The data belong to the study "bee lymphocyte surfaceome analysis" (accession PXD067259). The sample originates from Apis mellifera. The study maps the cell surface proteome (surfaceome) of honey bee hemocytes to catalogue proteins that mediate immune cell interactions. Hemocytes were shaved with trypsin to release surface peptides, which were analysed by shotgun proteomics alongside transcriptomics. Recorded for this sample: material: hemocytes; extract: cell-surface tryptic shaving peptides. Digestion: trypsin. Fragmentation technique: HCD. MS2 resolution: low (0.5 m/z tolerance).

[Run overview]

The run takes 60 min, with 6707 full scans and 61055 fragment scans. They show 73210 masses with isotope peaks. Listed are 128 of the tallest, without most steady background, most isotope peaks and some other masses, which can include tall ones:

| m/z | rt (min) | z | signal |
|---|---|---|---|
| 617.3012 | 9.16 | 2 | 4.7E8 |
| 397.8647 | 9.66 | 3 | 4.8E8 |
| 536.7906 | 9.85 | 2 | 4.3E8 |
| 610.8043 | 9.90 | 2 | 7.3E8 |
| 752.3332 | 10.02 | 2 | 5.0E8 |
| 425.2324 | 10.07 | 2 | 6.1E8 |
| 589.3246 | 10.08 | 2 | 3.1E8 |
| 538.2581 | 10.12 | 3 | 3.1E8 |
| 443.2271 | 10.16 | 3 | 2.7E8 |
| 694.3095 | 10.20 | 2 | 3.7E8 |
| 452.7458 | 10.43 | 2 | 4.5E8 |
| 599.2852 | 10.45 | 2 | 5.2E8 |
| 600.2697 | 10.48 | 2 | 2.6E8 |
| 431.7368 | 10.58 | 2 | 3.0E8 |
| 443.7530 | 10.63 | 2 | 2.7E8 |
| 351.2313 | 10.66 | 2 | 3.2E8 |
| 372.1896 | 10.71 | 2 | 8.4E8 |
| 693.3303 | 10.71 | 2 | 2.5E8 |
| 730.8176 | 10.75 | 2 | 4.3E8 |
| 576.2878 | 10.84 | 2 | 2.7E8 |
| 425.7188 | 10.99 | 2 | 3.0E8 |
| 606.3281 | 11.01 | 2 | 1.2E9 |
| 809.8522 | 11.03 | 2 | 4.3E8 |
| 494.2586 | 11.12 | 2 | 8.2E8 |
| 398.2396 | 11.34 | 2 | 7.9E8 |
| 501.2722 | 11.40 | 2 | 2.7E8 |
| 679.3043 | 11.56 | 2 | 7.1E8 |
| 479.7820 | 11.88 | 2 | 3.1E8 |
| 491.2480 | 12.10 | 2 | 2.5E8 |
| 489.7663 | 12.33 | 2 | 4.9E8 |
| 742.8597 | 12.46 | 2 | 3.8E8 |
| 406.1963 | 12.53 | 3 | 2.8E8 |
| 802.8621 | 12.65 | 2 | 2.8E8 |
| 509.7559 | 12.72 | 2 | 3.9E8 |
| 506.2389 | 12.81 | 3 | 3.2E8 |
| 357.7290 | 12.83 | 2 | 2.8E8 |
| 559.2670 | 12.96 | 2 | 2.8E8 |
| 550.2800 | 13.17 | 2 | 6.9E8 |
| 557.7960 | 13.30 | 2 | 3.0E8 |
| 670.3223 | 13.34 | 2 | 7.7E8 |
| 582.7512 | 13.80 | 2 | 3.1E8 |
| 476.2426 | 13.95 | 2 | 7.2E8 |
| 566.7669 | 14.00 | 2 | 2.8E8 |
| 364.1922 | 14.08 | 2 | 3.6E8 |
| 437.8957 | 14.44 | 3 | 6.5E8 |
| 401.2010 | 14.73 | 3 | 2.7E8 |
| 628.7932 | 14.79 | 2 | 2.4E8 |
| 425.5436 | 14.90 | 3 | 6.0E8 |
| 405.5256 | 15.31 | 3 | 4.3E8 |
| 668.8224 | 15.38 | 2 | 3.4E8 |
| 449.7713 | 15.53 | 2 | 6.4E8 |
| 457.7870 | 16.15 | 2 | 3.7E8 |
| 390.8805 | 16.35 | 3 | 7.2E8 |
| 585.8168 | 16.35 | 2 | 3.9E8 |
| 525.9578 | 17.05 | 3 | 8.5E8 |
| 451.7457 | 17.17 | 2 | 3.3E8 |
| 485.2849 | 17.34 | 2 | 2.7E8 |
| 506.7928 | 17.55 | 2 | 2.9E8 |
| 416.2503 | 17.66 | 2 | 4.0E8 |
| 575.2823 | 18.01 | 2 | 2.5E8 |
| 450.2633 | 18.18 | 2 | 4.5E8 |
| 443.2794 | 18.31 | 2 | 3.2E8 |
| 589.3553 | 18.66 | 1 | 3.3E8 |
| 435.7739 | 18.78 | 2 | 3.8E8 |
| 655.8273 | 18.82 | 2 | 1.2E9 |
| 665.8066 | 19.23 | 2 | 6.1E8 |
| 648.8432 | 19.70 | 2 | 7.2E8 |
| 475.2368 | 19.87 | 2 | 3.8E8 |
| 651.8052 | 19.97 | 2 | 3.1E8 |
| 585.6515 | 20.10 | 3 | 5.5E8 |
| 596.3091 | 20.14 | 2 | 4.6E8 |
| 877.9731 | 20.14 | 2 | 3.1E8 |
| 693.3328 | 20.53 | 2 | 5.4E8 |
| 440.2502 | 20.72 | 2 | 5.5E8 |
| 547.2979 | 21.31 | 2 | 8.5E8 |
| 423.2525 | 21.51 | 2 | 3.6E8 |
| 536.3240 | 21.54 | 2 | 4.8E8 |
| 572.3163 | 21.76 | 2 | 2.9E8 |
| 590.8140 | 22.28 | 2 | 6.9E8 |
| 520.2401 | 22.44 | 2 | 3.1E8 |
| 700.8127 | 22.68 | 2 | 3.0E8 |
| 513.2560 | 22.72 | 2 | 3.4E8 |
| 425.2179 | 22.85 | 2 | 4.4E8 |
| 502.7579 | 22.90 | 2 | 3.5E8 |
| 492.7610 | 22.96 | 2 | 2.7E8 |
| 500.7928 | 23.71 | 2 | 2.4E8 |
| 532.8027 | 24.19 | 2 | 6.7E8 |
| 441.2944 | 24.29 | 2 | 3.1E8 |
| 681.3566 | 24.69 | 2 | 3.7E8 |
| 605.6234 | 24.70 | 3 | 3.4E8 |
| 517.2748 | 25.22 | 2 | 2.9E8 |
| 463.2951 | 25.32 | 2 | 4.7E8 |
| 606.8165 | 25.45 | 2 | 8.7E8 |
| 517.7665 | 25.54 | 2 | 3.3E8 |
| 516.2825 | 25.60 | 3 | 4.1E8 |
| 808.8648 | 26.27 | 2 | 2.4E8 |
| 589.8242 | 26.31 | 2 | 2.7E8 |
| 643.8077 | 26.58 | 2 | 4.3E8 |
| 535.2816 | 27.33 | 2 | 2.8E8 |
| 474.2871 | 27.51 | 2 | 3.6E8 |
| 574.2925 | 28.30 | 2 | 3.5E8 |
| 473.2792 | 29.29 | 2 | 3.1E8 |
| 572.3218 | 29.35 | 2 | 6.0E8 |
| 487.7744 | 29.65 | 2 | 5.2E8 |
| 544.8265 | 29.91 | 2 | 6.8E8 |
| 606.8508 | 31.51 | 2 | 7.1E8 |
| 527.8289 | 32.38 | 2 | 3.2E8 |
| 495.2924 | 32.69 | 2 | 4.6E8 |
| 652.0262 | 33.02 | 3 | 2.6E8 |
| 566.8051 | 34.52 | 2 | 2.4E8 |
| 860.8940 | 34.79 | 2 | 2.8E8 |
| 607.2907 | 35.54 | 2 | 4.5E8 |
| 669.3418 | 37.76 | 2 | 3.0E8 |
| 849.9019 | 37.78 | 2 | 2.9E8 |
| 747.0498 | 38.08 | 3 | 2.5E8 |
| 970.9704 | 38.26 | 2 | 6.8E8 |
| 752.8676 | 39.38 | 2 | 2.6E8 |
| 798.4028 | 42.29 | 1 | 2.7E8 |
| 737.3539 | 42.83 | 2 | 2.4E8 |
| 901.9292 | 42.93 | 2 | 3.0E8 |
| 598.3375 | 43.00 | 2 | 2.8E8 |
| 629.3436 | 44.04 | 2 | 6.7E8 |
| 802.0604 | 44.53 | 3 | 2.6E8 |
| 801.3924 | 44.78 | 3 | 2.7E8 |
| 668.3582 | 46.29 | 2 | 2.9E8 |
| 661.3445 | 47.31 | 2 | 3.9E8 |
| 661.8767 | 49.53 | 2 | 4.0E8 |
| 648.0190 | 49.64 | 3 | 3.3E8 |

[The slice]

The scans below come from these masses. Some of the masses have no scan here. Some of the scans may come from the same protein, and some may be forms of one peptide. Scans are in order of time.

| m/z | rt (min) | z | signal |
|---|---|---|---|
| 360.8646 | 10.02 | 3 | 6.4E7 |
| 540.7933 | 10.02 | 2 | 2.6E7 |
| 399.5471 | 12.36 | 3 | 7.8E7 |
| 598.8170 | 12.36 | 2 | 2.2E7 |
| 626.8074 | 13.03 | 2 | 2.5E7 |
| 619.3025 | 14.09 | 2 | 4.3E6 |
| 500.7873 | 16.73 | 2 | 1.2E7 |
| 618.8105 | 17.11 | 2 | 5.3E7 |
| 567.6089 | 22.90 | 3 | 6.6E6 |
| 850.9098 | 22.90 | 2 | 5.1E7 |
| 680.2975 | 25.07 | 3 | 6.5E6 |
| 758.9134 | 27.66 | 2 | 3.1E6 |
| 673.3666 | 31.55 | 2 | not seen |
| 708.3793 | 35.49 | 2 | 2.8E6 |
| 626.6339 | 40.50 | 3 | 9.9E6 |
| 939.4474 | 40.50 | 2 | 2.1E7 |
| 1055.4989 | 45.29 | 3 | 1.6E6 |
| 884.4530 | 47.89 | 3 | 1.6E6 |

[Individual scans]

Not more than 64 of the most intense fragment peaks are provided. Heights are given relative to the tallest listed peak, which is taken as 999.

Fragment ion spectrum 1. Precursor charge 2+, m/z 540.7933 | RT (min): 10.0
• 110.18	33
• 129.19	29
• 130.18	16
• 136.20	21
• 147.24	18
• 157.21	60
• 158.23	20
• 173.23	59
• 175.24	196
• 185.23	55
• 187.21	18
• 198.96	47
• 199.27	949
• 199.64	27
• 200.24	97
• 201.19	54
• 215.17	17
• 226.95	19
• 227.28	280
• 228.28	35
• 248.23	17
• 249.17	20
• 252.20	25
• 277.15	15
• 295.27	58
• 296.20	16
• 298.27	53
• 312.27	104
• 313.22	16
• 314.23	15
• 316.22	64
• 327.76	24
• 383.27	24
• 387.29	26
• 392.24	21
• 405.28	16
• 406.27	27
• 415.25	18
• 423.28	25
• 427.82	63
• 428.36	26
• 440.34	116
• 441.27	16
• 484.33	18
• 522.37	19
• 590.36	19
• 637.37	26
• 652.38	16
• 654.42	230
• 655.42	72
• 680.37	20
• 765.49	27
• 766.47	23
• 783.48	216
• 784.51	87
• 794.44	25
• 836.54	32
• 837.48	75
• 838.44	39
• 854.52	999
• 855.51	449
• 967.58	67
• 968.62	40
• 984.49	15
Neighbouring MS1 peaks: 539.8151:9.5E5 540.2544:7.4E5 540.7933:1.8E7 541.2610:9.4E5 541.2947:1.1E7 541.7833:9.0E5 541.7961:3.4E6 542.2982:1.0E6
Peak labels: y1 +R 175.24, y2 +H 312.27, y3 +Q 440.34, y5 +DV 654.42, y5^2 327.76, y6 +E 783.48, y6^2 392.24, y7 +A 854.52, y7^2 427.82, y8 +I 967.58, b2 +LI 227.28, b3 +A 298.27, y1-18 157.21, y2-17 295.27, y3-17 423.28, y5-17 637.37, y6-18 765.49, y7-18 836.54, y7-17 837.48, a2 199.27, imm H 110.18, y3 13C 441.27, y5 13C 655.42, y6 13C 784.51, y7-17 13C 838.44, y7 13C 855.51, y8 13C 968.62
Proposed peptides:
* LIAEDVQHR (99%)
Protein: Small ribosomal subunit protein eS1 (413296, A0A7M7LNL6)

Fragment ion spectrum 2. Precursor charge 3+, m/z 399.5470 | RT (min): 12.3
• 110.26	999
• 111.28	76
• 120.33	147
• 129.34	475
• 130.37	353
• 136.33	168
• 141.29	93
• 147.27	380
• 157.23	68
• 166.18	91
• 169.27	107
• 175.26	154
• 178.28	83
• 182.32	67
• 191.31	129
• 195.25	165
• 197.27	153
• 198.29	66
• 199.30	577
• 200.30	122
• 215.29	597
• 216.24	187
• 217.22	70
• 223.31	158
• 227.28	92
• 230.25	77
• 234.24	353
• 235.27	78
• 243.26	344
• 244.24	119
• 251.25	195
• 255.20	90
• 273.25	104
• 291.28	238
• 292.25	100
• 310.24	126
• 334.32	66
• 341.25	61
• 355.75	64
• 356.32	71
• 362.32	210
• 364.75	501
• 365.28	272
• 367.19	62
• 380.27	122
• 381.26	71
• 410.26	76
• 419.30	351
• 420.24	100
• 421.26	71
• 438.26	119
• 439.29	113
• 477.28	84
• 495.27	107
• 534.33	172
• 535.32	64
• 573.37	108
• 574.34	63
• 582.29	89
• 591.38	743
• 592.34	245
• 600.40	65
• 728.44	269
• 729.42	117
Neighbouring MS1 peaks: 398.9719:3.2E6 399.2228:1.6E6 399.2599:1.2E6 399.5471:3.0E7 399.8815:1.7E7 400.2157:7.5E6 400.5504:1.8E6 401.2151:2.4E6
Peak labels: y1 +K 147.27, y2 +S 234.24, y3 +G 291.28, y4 +A 362.32, y5 +G 419.30, y6 +D 534.33, y7 +G 591.38, y8 +H 728.44, y8^2 364.75, b2 +LL 227.28, b3 +E 356.32, y3-18 273.25, y7-18 573.37, y8-18^2 355.75, a2 199.30, imm H 110.26, y5 13C 420.24, y6 13C 535.32, y7 13C 592.34, y8 13C 729.42
Proposed peptides:
* LLELHGDGAGSK (99%)
Protein: Small ribosomal subunit protein eS1 (413296, A0A7M7LNL6)

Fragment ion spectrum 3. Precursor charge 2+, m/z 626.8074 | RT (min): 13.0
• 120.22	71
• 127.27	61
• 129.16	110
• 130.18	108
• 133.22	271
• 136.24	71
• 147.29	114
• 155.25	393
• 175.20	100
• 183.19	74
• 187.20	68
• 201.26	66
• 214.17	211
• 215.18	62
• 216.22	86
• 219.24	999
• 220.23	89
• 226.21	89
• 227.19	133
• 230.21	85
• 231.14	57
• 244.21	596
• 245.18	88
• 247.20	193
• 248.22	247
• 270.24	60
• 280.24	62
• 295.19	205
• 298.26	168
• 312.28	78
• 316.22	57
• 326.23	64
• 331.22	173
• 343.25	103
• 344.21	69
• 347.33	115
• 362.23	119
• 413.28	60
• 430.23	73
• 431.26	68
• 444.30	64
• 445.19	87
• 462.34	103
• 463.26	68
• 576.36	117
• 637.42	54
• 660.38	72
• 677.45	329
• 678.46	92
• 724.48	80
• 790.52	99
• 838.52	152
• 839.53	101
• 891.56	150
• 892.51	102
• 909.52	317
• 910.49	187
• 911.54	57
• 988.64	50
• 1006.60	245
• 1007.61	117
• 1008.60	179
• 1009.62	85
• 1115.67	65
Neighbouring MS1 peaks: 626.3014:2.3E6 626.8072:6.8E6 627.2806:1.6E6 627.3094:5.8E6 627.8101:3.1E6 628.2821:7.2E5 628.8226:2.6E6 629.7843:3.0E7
Peak labels: y1 +K 147.29, y2 +T 248.22, y3 +V 347.33, y4 +D 462.34, y6 +TN 677.45, y7 +I 790.52, y8 +T 891.56, y9 +D 1006.60, b2 +M(ox)V 247.20, b3 +D 362.23, b4 +T 463.26, y1-18 129.16, y4-18 444.30, b4-18 445.19, a1 120.22, a2 219.24, y2-18 or b2-17 230.21, y5 or b5 576.36, y6 13C 678.46, y8 13C 892.51, y9 13C 1007.61
Proposed peptides:
* M(ox)VDTITNDVTK (99%)
Protein: Small ribosomal subunit protein eS1 (413296, A0A7M7LNL6)

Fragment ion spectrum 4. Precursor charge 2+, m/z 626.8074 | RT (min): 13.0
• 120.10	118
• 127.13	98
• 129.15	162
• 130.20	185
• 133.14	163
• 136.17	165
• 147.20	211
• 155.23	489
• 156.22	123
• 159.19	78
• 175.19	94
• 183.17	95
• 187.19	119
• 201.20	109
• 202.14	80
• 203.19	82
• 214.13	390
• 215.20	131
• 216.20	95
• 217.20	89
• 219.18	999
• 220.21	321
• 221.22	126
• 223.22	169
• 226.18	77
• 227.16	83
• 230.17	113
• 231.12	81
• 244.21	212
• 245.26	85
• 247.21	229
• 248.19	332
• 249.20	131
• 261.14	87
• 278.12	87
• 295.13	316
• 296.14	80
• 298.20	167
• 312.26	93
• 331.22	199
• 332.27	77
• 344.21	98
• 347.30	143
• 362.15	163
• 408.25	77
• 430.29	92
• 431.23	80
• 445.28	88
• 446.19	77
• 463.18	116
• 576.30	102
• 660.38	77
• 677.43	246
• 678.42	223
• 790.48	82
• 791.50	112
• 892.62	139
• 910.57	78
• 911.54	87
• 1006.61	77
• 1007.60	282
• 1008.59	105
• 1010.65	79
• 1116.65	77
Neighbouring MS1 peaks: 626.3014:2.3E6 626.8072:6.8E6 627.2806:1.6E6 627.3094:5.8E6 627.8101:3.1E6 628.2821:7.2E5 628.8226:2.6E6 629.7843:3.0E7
Same precursor as scan 3 and at about the same time. Recurring here: that scan's b2, b3, b4, y1, y2, y3, y7 and y9.
Peak labels: y1 +K 147.20, y2 +T 248.19, y3 +V 347.30, y7 790.48, y9 +DT 1006.61, b2 +M(ox)V 247.21, b3 +D 362.15, b4 +T 463.18, b7 +ITN 791.50, y1-18 129.15, y1-17 130.20, b3-18 344.21, a1 120.10, a2 219.18, y2-18 or b2-17 230.17, b4-18 or y4-17 445.28, b5 or y5 576.30, y6 or b6 677.43
Proposed peptides:
* M(ox)VDTITNDVTK (99%)
Protein: Small ribosomal subunit protein eS1 (413296, A0A7M7LNL6)

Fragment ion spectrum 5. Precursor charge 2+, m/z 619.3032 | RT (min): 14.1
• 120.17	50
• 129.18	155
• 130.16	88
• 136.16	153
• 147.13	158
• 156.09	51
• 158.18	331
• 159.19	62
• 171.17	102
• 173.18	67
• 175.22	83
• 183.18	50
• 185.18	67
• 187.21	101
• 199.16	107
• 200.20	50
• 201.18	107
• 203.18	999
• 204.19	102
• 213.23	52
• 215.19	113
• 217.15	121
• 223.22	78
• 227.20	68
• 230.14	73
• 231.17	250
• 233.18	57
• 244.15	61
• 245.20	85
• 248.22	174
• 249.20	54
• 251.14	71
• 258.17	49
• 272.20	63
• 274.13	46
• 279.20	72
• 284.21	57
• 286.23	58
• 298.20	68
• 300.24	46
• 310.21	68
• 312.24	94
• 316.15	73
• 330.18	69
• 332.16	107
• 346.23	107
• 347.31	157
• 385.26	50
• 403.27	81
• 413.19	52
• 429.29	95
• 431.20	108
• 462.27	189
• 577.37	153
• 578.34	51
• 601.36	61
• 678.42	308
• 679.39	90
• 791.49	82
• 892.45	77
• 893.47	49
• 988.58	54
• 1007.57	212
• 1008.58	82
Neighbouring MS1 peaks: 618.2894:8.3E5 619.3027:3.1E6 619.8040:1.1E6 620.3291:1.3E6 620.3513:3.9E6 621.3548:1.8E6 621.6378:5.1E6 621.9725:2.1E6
Against scan 3, the neutral mass is about 15.01 Da lighter. Recurring here: scan 3's y1, y2, y3 and y4.
Peak labels: y1 +K 147.13, y2 +T 248.22, y3 +V 347.31, y4 +D 462.27, y5 +N(deam) 577.37, y6 +T 678.42, y7 +I 791.49, y8 +T 892.45, y9 +D 1007.57, b2 +MV 231.17, b3 +D 346.23, y1-18 129.18, y2-18 230.14, y3-17 330.18, b2-18 213.23, b4-18 429.29, a2 203.18, y5 13C 578.34, y6 13C 679.39, y8 13C 893.47, y9 13C 1008.58
Proposed peptides:
* MVDTITN(deam)DVTK (99%)
Protein: Small ribosomal subunit protein eS1 (413296, A0A7M7LNL6)

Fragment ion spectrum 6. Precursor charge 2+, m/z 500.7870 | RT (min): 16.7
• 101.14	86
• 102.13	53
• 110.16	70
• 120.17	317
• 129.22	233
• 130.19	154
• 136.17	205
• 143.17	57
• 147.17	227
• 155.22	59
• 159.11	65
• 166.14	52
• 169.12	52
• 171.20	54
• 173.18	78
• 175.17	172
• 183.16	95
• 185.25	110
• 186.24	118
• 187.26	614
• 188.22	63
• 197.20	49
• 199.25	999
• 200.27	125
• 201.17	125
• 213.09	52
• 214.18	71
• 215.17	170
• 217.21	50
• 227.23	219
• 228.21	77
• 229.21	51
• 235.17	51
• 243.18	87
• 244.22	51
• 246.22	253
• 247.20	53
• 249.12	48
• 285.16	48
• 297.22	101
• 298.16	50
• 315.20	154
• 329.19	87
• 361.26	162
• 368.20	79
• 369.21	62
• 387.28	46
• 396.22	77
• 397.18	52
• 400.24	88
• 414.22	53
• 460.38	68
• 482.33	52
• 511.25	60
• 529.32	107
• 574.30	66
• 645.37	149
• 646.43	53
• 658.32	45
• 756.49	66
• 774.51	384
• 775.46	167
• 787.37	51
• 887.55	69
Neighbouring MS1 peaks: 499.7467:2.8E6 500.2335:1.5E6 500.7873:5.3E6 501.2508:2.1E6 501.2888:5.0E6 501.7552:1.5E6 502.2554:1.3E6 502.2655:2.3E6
Peak labels: y1 +K 147.17, y2 +V 246.22, y3 +D 361.26, y4 +V 460.38, y5 +N 574.30, y6 +A 645.37, y7 +E 774.51, y8 +I 887.55, b2 +LI 227.23, y1-18 129.22, y7-18 756.49, a2 199.25, y6 13C 646.43, y7 13C 775.46
Proposed peptides:
* LIEANVDVK (99%)
Protein: Small ribosomal subunit protein eS1 (413296, A0A7M7LNL6)

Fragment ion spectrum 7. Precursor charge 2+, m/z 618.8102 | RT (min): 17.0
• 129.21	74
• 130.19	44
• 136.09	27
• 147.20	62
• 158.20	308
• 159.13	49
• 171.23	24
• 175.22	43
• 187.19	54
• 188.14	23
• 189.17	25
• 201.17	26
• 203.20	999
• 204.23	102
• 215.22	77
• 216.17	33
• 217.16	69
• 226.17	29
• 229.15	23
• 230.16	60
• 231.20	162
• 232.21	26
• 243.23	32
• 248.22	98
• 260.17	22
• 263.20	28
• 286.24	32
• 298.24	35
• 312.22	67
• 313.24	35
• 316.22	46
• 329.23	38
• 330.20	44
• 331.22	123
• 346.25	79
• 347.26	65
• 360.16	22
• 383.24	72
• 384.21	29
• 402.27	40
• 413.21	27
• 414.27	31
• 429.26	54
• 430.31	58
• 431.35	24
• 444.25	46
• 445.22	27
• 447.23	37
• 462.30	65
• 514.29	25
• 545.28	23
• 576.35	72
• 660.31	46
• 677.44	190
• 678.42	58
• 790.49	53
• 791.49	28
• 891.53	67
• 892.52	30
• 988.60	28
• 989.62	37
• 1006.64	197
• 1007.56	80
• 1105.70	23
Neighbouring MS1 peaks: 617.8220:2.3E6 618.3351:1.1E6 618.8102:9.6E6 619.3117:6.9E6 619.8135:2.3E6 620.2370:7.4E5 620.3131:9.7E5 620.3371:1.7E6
Relative to scan 5, this peptide measures about 0.99 Da lighter. Recurring here: scan 5's b2, b3, y1, y2, y3 and y4.
Peak labels: y1 +K 147.20, y2 +T 248.22, y3 +V 347.26, y4 +D 462.30, y5 +N 576.35, y6 +T 677.44, y7 +I 790.49, y8 +T 891.53, y9 +D 1006.64, y10 +V 1105.70, b2 +MV 231.20, b3 +D 346.25, b4 +T 447.23, y1-18 129.21, y2-18 230.16, y4-18 444.25, y9-18 988.60, b4-18 429.26, a2 203.20, y6 13C 678.42, y7 13C 791.49, y8 13C 892.52, y9 13C 1007.56
Proposed peptides:
* MVDTITNDVTK (99%)
Protein: Small ribosomal subunit protein eS1 (413296, A0A7M7LNL6)

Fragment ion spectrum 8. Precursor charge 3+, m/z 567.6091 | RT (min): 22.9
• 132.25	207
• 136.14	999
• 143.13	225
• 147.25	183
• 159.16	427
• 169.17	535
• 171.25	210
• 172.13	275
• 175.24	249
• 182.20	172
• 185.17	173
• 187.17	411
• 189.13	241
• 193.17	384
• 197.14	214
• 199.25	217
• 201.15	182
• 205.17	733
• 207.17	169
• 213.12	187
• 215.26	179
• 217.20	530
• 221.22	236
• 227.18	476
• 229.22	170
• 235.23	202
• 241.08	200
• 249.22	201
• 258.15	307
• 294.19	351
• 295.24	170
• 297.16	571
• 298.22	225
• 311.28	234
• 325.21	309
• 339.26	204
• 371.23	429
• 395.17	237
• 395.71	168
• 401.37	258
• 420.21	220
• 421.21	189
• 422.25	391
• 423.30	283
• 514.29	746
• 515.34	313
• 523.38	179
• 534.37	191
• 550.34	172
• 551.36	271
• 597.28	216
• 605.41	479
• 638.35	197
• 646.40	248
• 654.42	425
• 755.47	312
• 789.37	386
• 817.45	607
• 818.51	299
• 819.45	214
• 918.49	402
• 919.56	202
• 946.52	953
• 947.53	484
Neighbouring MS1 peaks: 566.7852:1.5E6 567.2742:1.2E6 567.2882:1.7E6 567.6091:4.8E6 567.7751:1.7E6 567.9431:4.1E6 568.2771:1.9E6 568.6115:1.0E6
Peak labels: y2 +SV 205.17, y7 755.47, b2 +VD 215.26, b3 +R 371.23, b5 +PE 597.28, b6 +G 654.42, b7 +Y 817.45, b8 +E 946.52, b2-18 197.14, a2 187.17, imm Y 136.14, b7 13C 818.51, b8 13C 947.53
Proposed peptides:
* VDRPEGYEPPVQESV (99%)
Protein: Small ribosomal subunit protein eS1 (413296, A0A7M7LNL6)

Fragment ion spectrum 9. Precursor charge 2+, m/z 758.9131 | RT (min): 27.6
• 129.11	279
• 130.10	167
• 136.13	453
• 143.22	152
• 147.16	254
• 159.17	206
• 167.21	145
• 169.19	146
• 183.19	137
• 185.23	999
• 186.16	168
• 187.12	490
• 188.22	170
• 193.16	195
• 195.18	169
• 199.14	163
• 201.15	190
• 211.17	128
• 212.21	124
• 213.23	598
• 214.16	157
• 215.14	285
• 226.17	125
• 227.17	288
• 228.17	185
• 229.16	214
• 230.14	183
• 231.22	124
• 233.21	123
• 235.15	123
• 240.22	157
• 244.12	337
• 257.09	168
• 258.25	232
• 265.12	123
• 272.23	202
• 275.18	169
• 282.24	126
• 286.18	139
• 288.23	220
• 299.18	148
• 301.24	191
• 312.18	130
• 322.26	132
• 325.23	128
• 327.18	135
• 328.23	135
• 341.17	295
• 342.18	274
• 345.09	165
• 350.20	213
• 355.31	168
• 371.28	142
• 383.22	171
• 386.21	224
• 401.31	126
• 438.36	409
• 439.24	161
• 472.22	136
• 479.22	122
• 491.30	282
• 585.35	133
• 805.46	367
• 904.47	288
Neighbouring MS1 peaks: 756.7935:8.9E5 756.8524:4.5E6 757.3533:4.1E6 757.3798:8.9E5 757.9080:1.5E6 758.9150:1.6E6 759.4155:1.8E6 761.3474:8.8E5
Peak labels: y1 +K 147.16, y2 +Q 275.18, y4 +SE 491.30, y7 +SNL 805.46, y8 +V 904.47, b2 +LV 213.23, y1-18 129.11, y3-18 386.21, b2-18 195.18, a2 185.23, a6 585.35
Proposed peptides:
* LVETGIVSNLSEQK (99%)
Protein: Pre-mRNA cleavage complex 2 protein Pcf11 (LOC409322, A0A7M7MXL9)

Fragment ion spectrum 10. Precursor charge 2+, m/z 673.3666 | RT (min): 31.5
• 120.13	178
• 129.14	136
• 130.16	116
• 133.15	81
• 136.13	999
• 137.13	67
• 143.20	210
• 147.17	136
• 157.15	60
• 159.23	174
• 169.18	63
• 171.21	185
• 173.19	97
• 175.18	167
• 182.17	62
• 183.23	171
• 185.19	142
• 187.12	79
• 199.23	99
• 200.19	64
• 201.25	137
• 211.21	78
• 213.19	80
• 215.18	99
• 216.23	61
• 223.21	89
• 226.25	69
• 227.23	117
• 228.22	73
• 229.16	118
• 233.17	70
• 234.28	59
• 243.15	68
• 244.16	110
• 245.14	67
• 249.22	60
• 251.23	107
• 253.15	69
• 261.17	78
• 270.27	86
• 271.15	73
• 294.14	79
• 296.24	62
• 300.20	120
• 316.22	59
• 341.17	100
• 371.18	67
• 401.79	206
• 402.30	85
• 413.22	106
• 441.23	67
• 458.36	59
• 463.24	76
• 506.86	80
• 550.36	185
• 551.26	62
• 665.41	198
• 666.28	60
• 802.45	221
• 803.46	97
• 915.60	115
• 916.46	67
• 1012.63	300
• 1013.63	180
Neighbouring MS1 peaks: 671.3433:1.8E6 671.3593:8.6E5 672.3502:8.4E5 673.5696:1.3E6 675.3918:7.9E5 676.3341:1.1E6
Peak labels: y1 +R 175.18, y4 +VYI 550.36, y5 +D 665.41, y6 +H 802.45, y6^2 401.79, y7 +L 915.60, y7^2 458.36, y8 +P 1012.63, y8^2 506.86, b2 +GI 171.21, y1-18 157.15, y2-18 270.27, b3-18 316.22, b4-18 413.22, a2 143.20, imm Y 136.13, y4 13C 551.26, y5 13C 666.28, y6 13C 803.46, y7 13C 916.46, y8 13C 1013.63
Proposed peptides:
* GIYPLHDVYIR (99%)
Protein: Small ribosomal subunit protein eS1 (413296, A0A7M7LNL6)

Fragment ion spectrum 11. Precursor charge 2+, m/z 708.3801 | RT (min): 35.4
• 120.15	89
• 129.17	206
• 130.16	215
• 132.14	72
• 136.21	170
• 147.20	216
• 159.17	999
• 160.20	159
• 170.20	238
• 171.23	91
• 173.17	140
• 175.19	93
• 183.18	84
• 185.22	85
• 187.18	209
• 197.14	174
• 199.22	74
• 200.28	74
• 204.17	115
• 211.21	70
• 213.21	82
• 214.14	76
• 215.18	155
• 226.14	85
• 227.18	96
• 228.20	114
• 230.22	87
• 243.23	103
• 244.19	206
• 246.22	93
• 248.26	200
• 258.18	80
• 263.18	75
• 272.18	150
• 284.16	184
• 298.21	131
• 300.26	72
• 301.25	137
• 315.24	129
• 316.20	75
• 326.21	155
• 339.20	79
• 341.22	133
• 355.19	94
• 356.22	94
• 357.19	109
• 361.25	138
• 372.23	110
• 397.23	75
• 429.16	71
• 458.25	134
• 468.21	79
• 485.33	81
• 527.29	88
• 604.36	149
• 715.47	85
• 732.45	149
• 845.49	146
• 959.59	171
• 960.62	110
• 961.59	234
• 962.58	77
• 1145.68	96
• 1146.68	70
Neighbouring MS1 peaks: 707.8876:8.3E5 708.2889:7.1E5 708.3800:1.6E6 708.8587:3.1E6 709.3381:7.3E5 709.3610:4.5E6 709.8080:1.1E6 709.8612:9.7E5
Against scan 6, the neutral mass is about 415.19 Da heavier. Shared peaks include that scan's y1, y2 and y3.
Peak labels: y1 +K 147.20, y2 +V 246.22, y3 +D 361.25, b2 +WQ 315.24, y1-18 129.17, y1-17 130.16, y2-18 228.20, b2-17 298.21
Proposed peptides:
* WQTLIEANVDVK (90%)
Protein: Small ribosomal subunit protein eS1 (413296, A0A7M7LNL6)

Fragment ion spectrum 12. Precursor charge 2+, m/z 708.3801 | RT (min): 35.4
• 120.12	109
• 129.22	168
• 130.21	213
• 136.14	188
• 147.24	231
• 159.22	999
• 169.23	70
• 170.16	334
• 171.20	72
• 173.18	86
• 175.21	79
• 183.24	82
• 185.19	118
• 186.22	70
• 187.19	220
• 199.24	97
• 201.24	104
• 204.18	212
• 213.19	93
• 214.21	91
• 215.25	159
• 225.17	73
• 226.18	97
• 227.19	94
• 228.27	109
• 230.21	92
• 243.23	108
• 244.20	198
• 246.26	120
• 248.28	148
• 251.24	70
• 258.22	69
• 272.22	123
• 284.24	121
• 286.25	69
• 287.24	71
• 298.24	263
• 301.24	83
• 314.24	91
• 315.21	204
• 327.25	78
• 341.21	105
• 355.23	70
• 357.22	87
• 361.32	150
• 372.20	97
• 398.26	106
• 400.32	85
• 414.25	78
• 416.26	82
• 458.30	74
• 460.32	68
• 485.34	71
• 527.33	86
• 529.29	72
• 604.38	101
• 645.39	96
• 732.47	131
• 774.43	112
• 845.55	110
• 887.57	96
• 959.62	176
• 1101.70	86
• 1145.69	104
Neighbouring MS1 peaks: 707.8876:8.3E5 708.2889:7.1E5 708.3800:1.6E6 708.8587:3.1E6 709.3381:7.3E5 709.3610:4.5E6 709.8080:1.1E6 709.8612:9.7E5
The same precursor as scan 11 and at about the same time. The peaks in common include that scan's b2, y1, y2 and y3.
Peak labels: y1 +K 147.24, y2 +V 246.26, y3 +D 361.32, y4 +V 460.32, y6 +AN 645.39, y7 +E 774.43, y8 +I 887.57, y10 +TL 1101.70, b2 +WQ 315.21, b3 +T 416.26, b4 +L 529.29, y1-18 129.22, y2-18 228.27, b2-17 298.24, b3-18 398.26, a2 287.24
Proposed peptides:
* WQTLIEANVDVK (99%)
Protein: Small ribosomal subunit protein eS1 (413296, A0A7M7LNL6)

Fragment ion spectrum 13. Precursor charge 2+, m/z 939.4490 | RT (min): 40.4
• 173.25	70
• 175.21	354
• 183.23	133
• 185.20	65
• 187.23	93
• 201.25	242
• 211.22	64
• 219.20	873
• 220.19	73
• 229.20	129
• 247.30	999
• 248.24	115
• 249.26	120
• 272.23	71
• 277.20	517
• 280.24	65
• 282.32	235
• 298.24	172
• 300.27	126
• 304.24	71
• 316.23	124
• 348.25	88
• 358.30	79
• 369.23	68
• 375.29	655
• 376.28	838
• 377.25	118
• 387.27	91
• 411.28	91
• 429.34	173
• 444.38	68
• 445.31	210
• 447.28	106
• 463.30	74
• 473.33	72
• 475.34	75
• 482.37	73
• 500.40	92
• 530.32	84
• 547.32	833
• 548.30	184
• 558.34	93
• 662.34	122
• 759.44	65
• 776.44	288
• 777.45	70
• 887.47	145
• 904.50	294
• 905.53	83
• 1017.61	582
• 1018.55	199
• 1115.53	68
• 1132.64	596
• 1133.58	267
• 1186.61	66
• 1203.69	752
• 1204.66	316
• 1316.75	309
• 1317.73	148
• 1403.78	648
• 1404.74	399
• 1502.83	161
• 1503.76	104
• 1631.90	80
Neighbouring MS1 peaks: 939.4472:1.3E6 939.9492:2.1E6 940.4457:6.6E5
Peak labels: y1 +R 175.21, y2 +E 304.24, y3 +A 375.29, y5 +GD 547.32, y6 +D 662.34, y7 +N 776.44, y8 +Q 904.50, y9 +L 1017.61, y10 +D 1132.64, y11 +A 1203.69, y12 +L 1316.75, y13 +S 1403.78, y14 +V 1502.83, y15 +E 1631.90, b2 +VF 247.30, b3 +E 376.28, b4 +V 475.34, y4-17 473.33, y5-17 530.32, y7-17 759.44, y8-17 887.47, y9-18^2 500.40, y10-17 1115.53, y11-17 1186.61, b2-18 229.20, a2 219.20, a3 348.25, a4 447.28, b3 13C 377.25, y5 13C 548.30, y7 13C 777.45, y8 13C 905.53, y9 13C 1018.55, y10 13C 1133.58, y11 13C 1204.66, y12 13C 1317.73, y13 13C 1404.74
Proposed peptides:
* VFEVSLADLQNDGDAER (99%)
Protein: Small ribosomal subunit protein eS1 (413296, A0A7M7LNL6)

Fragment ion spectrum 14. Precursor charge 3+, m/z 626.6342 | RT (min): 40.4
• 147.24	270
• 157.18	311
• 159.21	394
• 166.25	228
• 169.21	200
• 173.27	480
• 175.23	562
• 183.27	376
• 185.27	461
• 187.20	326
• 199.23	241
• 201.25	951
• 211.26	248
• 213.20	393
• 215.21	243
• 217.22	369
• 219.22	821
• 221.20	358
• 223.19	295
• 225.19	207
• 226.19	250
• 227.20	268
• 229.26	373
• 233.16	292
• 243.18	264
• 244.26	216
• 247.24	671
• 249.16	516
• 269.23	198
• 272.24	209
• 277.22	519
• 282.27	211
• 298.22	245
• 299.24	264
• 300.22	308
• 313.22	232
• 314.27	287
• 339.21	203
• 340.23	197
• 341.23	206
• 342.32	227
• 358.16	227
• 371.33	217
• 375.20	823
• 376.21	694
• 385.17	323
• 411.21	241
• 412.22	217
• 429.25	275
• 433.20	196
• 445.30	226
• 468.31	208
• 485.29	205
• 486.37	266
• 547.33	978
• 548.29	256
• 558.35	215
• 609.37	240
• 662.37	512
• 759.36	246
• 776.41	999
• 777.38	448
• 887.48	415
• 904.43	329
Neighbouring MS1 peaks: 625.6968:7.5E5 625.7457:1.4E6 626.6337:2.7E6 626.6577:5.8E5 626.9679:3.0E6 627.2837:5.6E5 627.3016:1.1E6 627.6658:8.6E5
The same neutral mass as scan 13, in a different charge state and at about the same time. Recurring here: that scan's b2, y1, y3, y5, y6, y7 and y8.
Peak labels: y1 +R 175.23, y3 +AE 375.20, y5 +GD 547.33, y6 +D 662.37, y7 +N 776.41, y8 +Q 904.43, b2 +VF 247.24, y1-18 157.18, y7-17 759.36, b2-18 229.26, a2 219.22, b3-18 or y3-17 358.16, y5 13C 548.29, y7 13C 777.38
Proposed peptides:
* VFEVSLADLQNDGDAER (99%)
Protein: Small ribosomal subunit protein eS1 (413296, A0A7M7LNL6)

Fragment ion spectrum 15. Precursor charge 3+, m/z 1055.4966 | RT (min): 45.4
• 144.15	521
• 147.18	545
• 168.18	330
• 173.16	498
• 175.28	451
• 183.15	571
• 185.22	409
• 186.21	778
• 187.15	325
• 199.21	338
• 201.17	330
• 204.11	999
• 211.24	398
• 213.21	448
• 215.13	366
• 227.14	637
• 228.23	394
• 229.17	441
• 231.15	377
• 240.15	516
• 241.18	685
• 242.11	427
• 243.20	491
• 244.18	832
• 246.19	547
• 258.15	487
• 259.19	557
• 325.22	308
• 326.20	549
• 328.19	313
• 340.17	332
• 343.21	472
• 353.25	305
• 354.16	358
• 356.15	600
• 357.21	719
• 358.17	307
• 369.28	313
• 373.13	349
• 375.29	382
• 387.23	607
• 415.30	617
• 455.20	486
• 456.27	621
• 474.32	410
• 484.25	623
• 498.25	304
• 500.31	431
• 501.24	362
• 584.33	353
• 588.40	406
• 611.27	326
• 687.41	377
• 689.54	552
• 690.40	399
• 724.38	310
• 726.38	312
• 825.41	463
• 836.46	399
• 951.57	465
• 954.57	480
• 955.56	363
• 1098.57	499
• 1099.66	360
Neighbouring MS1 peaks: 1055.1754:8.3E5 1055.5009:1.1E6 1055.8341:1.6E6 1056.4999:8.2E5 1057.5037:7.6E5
Peak labels: y1 +K 147.18, y2 +V 246.19, y3 +E 375.29, y4 +V 474.32, y5 +N 588.40, y6 +T 689.54, y7 +F 836.46, y8 +D 951.57, y9 +F 1098.57, b3^2 +IKE 186.21, b4 +E 500.31, b7 +PID 825.41, b8 +E 954.57, a3 343.21, b8 13C 955.56, y9 13C 1099.66
Proposed peptides:
* IKEEPIDEPEEQLEEEQFDFTNVEVK with an M+1 precursor (55%)
* IKEEPIDEPEEQ(deam)LEEEQFDFTNVEVK (25%)
* IKEEPIDEPEEQLEEEQ(deam)FDFTNVEVK (20%)
The 1 Da shift has two readings: isotope or deamidation.
Protein: Pre-mRNA cleavage complex 2 protein Pcf11 (LOC409322, A0A7M7MXL9)

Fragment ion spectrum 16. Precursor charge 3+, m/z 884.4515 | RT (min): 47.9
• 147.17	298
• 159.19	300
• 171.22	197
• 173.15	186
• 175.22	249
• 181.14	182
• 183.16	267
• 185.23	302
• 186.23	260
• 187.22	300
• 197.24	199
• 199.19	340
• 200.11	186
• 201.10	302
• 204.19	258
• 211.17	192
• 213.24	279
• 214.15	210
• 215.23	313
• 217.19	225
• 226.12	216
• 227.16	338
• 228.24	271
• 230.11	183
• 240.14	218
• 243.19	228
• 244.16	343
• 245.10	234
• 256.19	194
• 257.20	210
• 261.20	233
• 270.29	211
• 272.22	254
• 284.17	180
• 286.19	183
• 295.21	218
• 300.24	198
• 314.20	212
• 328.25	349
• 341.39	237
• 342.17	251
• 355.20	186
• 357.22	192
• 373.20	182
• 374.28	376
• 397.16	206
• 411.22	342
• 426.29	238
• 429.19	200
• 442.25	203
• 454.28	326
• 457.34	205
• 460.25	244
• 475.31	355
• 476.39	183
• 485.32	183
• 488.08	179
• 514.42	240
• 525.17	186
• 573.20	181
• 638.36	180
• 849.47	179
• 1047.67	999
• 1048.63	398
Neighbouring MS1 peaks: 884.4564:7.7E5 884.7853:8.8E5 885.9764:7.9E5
Peak labels: y1 +K 147.17, y2 +G 204.19, y3^2 +L 159.19, y4 +G 374.28, y5 +T 475.31, y8 +FNI 849.47, y10 +PT 1047.67, b2 +LG 171.22, b3 +D 286.19, b4 +S 373.20, b5 +S 460.25, y3-17 300.24, y4-17 357.22, y5-18 457.34, b4-18 355.20, b5-18 442.25, y10 13C 1048.63
Proposed peptides:
* LGDSSVTSTTNPTETLPTFNITGLGK (90%)
Protein: Uncharacterized protein C19orf47 homolog (100577520, A0A7M7GBG4)

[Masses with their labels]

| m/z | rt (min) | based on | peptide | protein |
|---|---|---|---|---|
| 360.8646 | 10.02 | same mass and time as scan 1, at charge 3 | LIAEDVQHR | Small ribosomal subunit protein eS1 (A0A7M7LNL6) |
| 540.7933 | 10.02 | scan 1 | LIAEDVQHR | Small ribosomal subunit protein eS1 (A0A7M7LNL6) |
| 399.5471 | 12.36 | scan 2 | LLELHGDGAGSK | Small ribosomal subunit protein eS1 (A0A7M7LNL6) |
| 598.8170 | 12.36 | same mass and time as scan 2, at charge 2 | LLELHGDGAGSK | Small ribosomal subunit protein eS1 (A0A7M7LNL6) |
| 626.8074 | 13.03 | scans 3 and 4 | M(ox)VDTITNDVTK | Small ribosomal subunit protein eS1 (A0A7M7LNL6) |
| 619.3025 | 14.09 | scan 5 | MVDTITN(deam)DVTK | Small ribosomal subunit protein eS1 (A0A7M7LNL6) |
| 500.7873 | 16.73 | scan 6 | LIEANVDVK | Small ribosomal subunit protein eS1 (A0A7M7LNL6) |
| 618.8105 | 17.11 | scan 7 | MVDTITNDVTK | Small ribosomal subunit protein eS1 (A0A7M7LNL6) |
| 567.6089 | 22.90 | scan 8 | VDRPEGYEPPVQESV | Small ribosomal subunit protein eS1 (A0A7M7LNL6) |
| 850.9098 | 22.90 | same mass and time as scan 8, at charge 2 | VDRPEGYEPPVQESV | Small ribosomal subunit protein eS1 (A0A7M7LNL6) |
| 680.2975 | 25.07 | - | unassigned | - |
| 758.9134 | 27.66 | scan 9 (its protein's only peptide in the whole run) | LVETGIVSNLSEQK | Pre-mRNA cleavage complex 2 protein Pcf11 (A0A7M7MXL9) (rests on one peptide) |
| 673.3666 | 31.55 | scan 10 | GIYPLHDVYIR | Small ribosomal subunit protein eS1 (A0A7M7LNL6) |
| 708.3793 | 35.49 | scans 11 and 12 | WQTLIEANVDVK | Small ribosomal subunit protein eS1 (A0A7M7LNL6) |
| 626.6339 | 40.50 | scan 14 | VFEVSLADLQNDGDAER | Small ribosomal subunit protein eS1 (A0A7M7LNL6) |
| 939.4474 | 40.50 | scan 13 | VFEVSLADLQNDGDAER | Small ribosomal subunit protein eS1 (A0A7M7LNL6) |
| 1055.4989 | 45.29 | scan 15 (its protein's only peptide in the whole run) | IKEEPIDEPEEQLEEEQFDFTNVEVK with an M+1 precursor (uncertain) | Pre-mRNA cleavage complex 2 protein Pcf11 (A0A7M7MXL9) (rests on one peptide) |
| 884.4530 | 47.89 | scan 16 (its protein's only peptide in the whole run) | LGDSSVTSTTNPTETLPTFNITGLGK | Uncharacterized protein C19orf47 homolog (A0A7M7GBG4) (rests on one peptide) |

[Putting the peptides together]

- Scans 1, 2, 3, 4, 5, 6, 7, 8, 10, 11, 12, 13 and 14: 8 peptides of Small ribosomal subunit protein eS1 (413296, A0A7M7LNL6). These scans cover residues 66-82, 89-97, 120-131, 171-181, 206-216, 231-242 and 253-267 of its 267 residues.
- Scans 9 and 15: 2 peptides of Pre-mRNA cleavage complex 2 protein Pcf11 (LOC409322, A0A7M7MXL9). These scans cover residues 1424-1437 and 1767-1792 of its 1913 residues.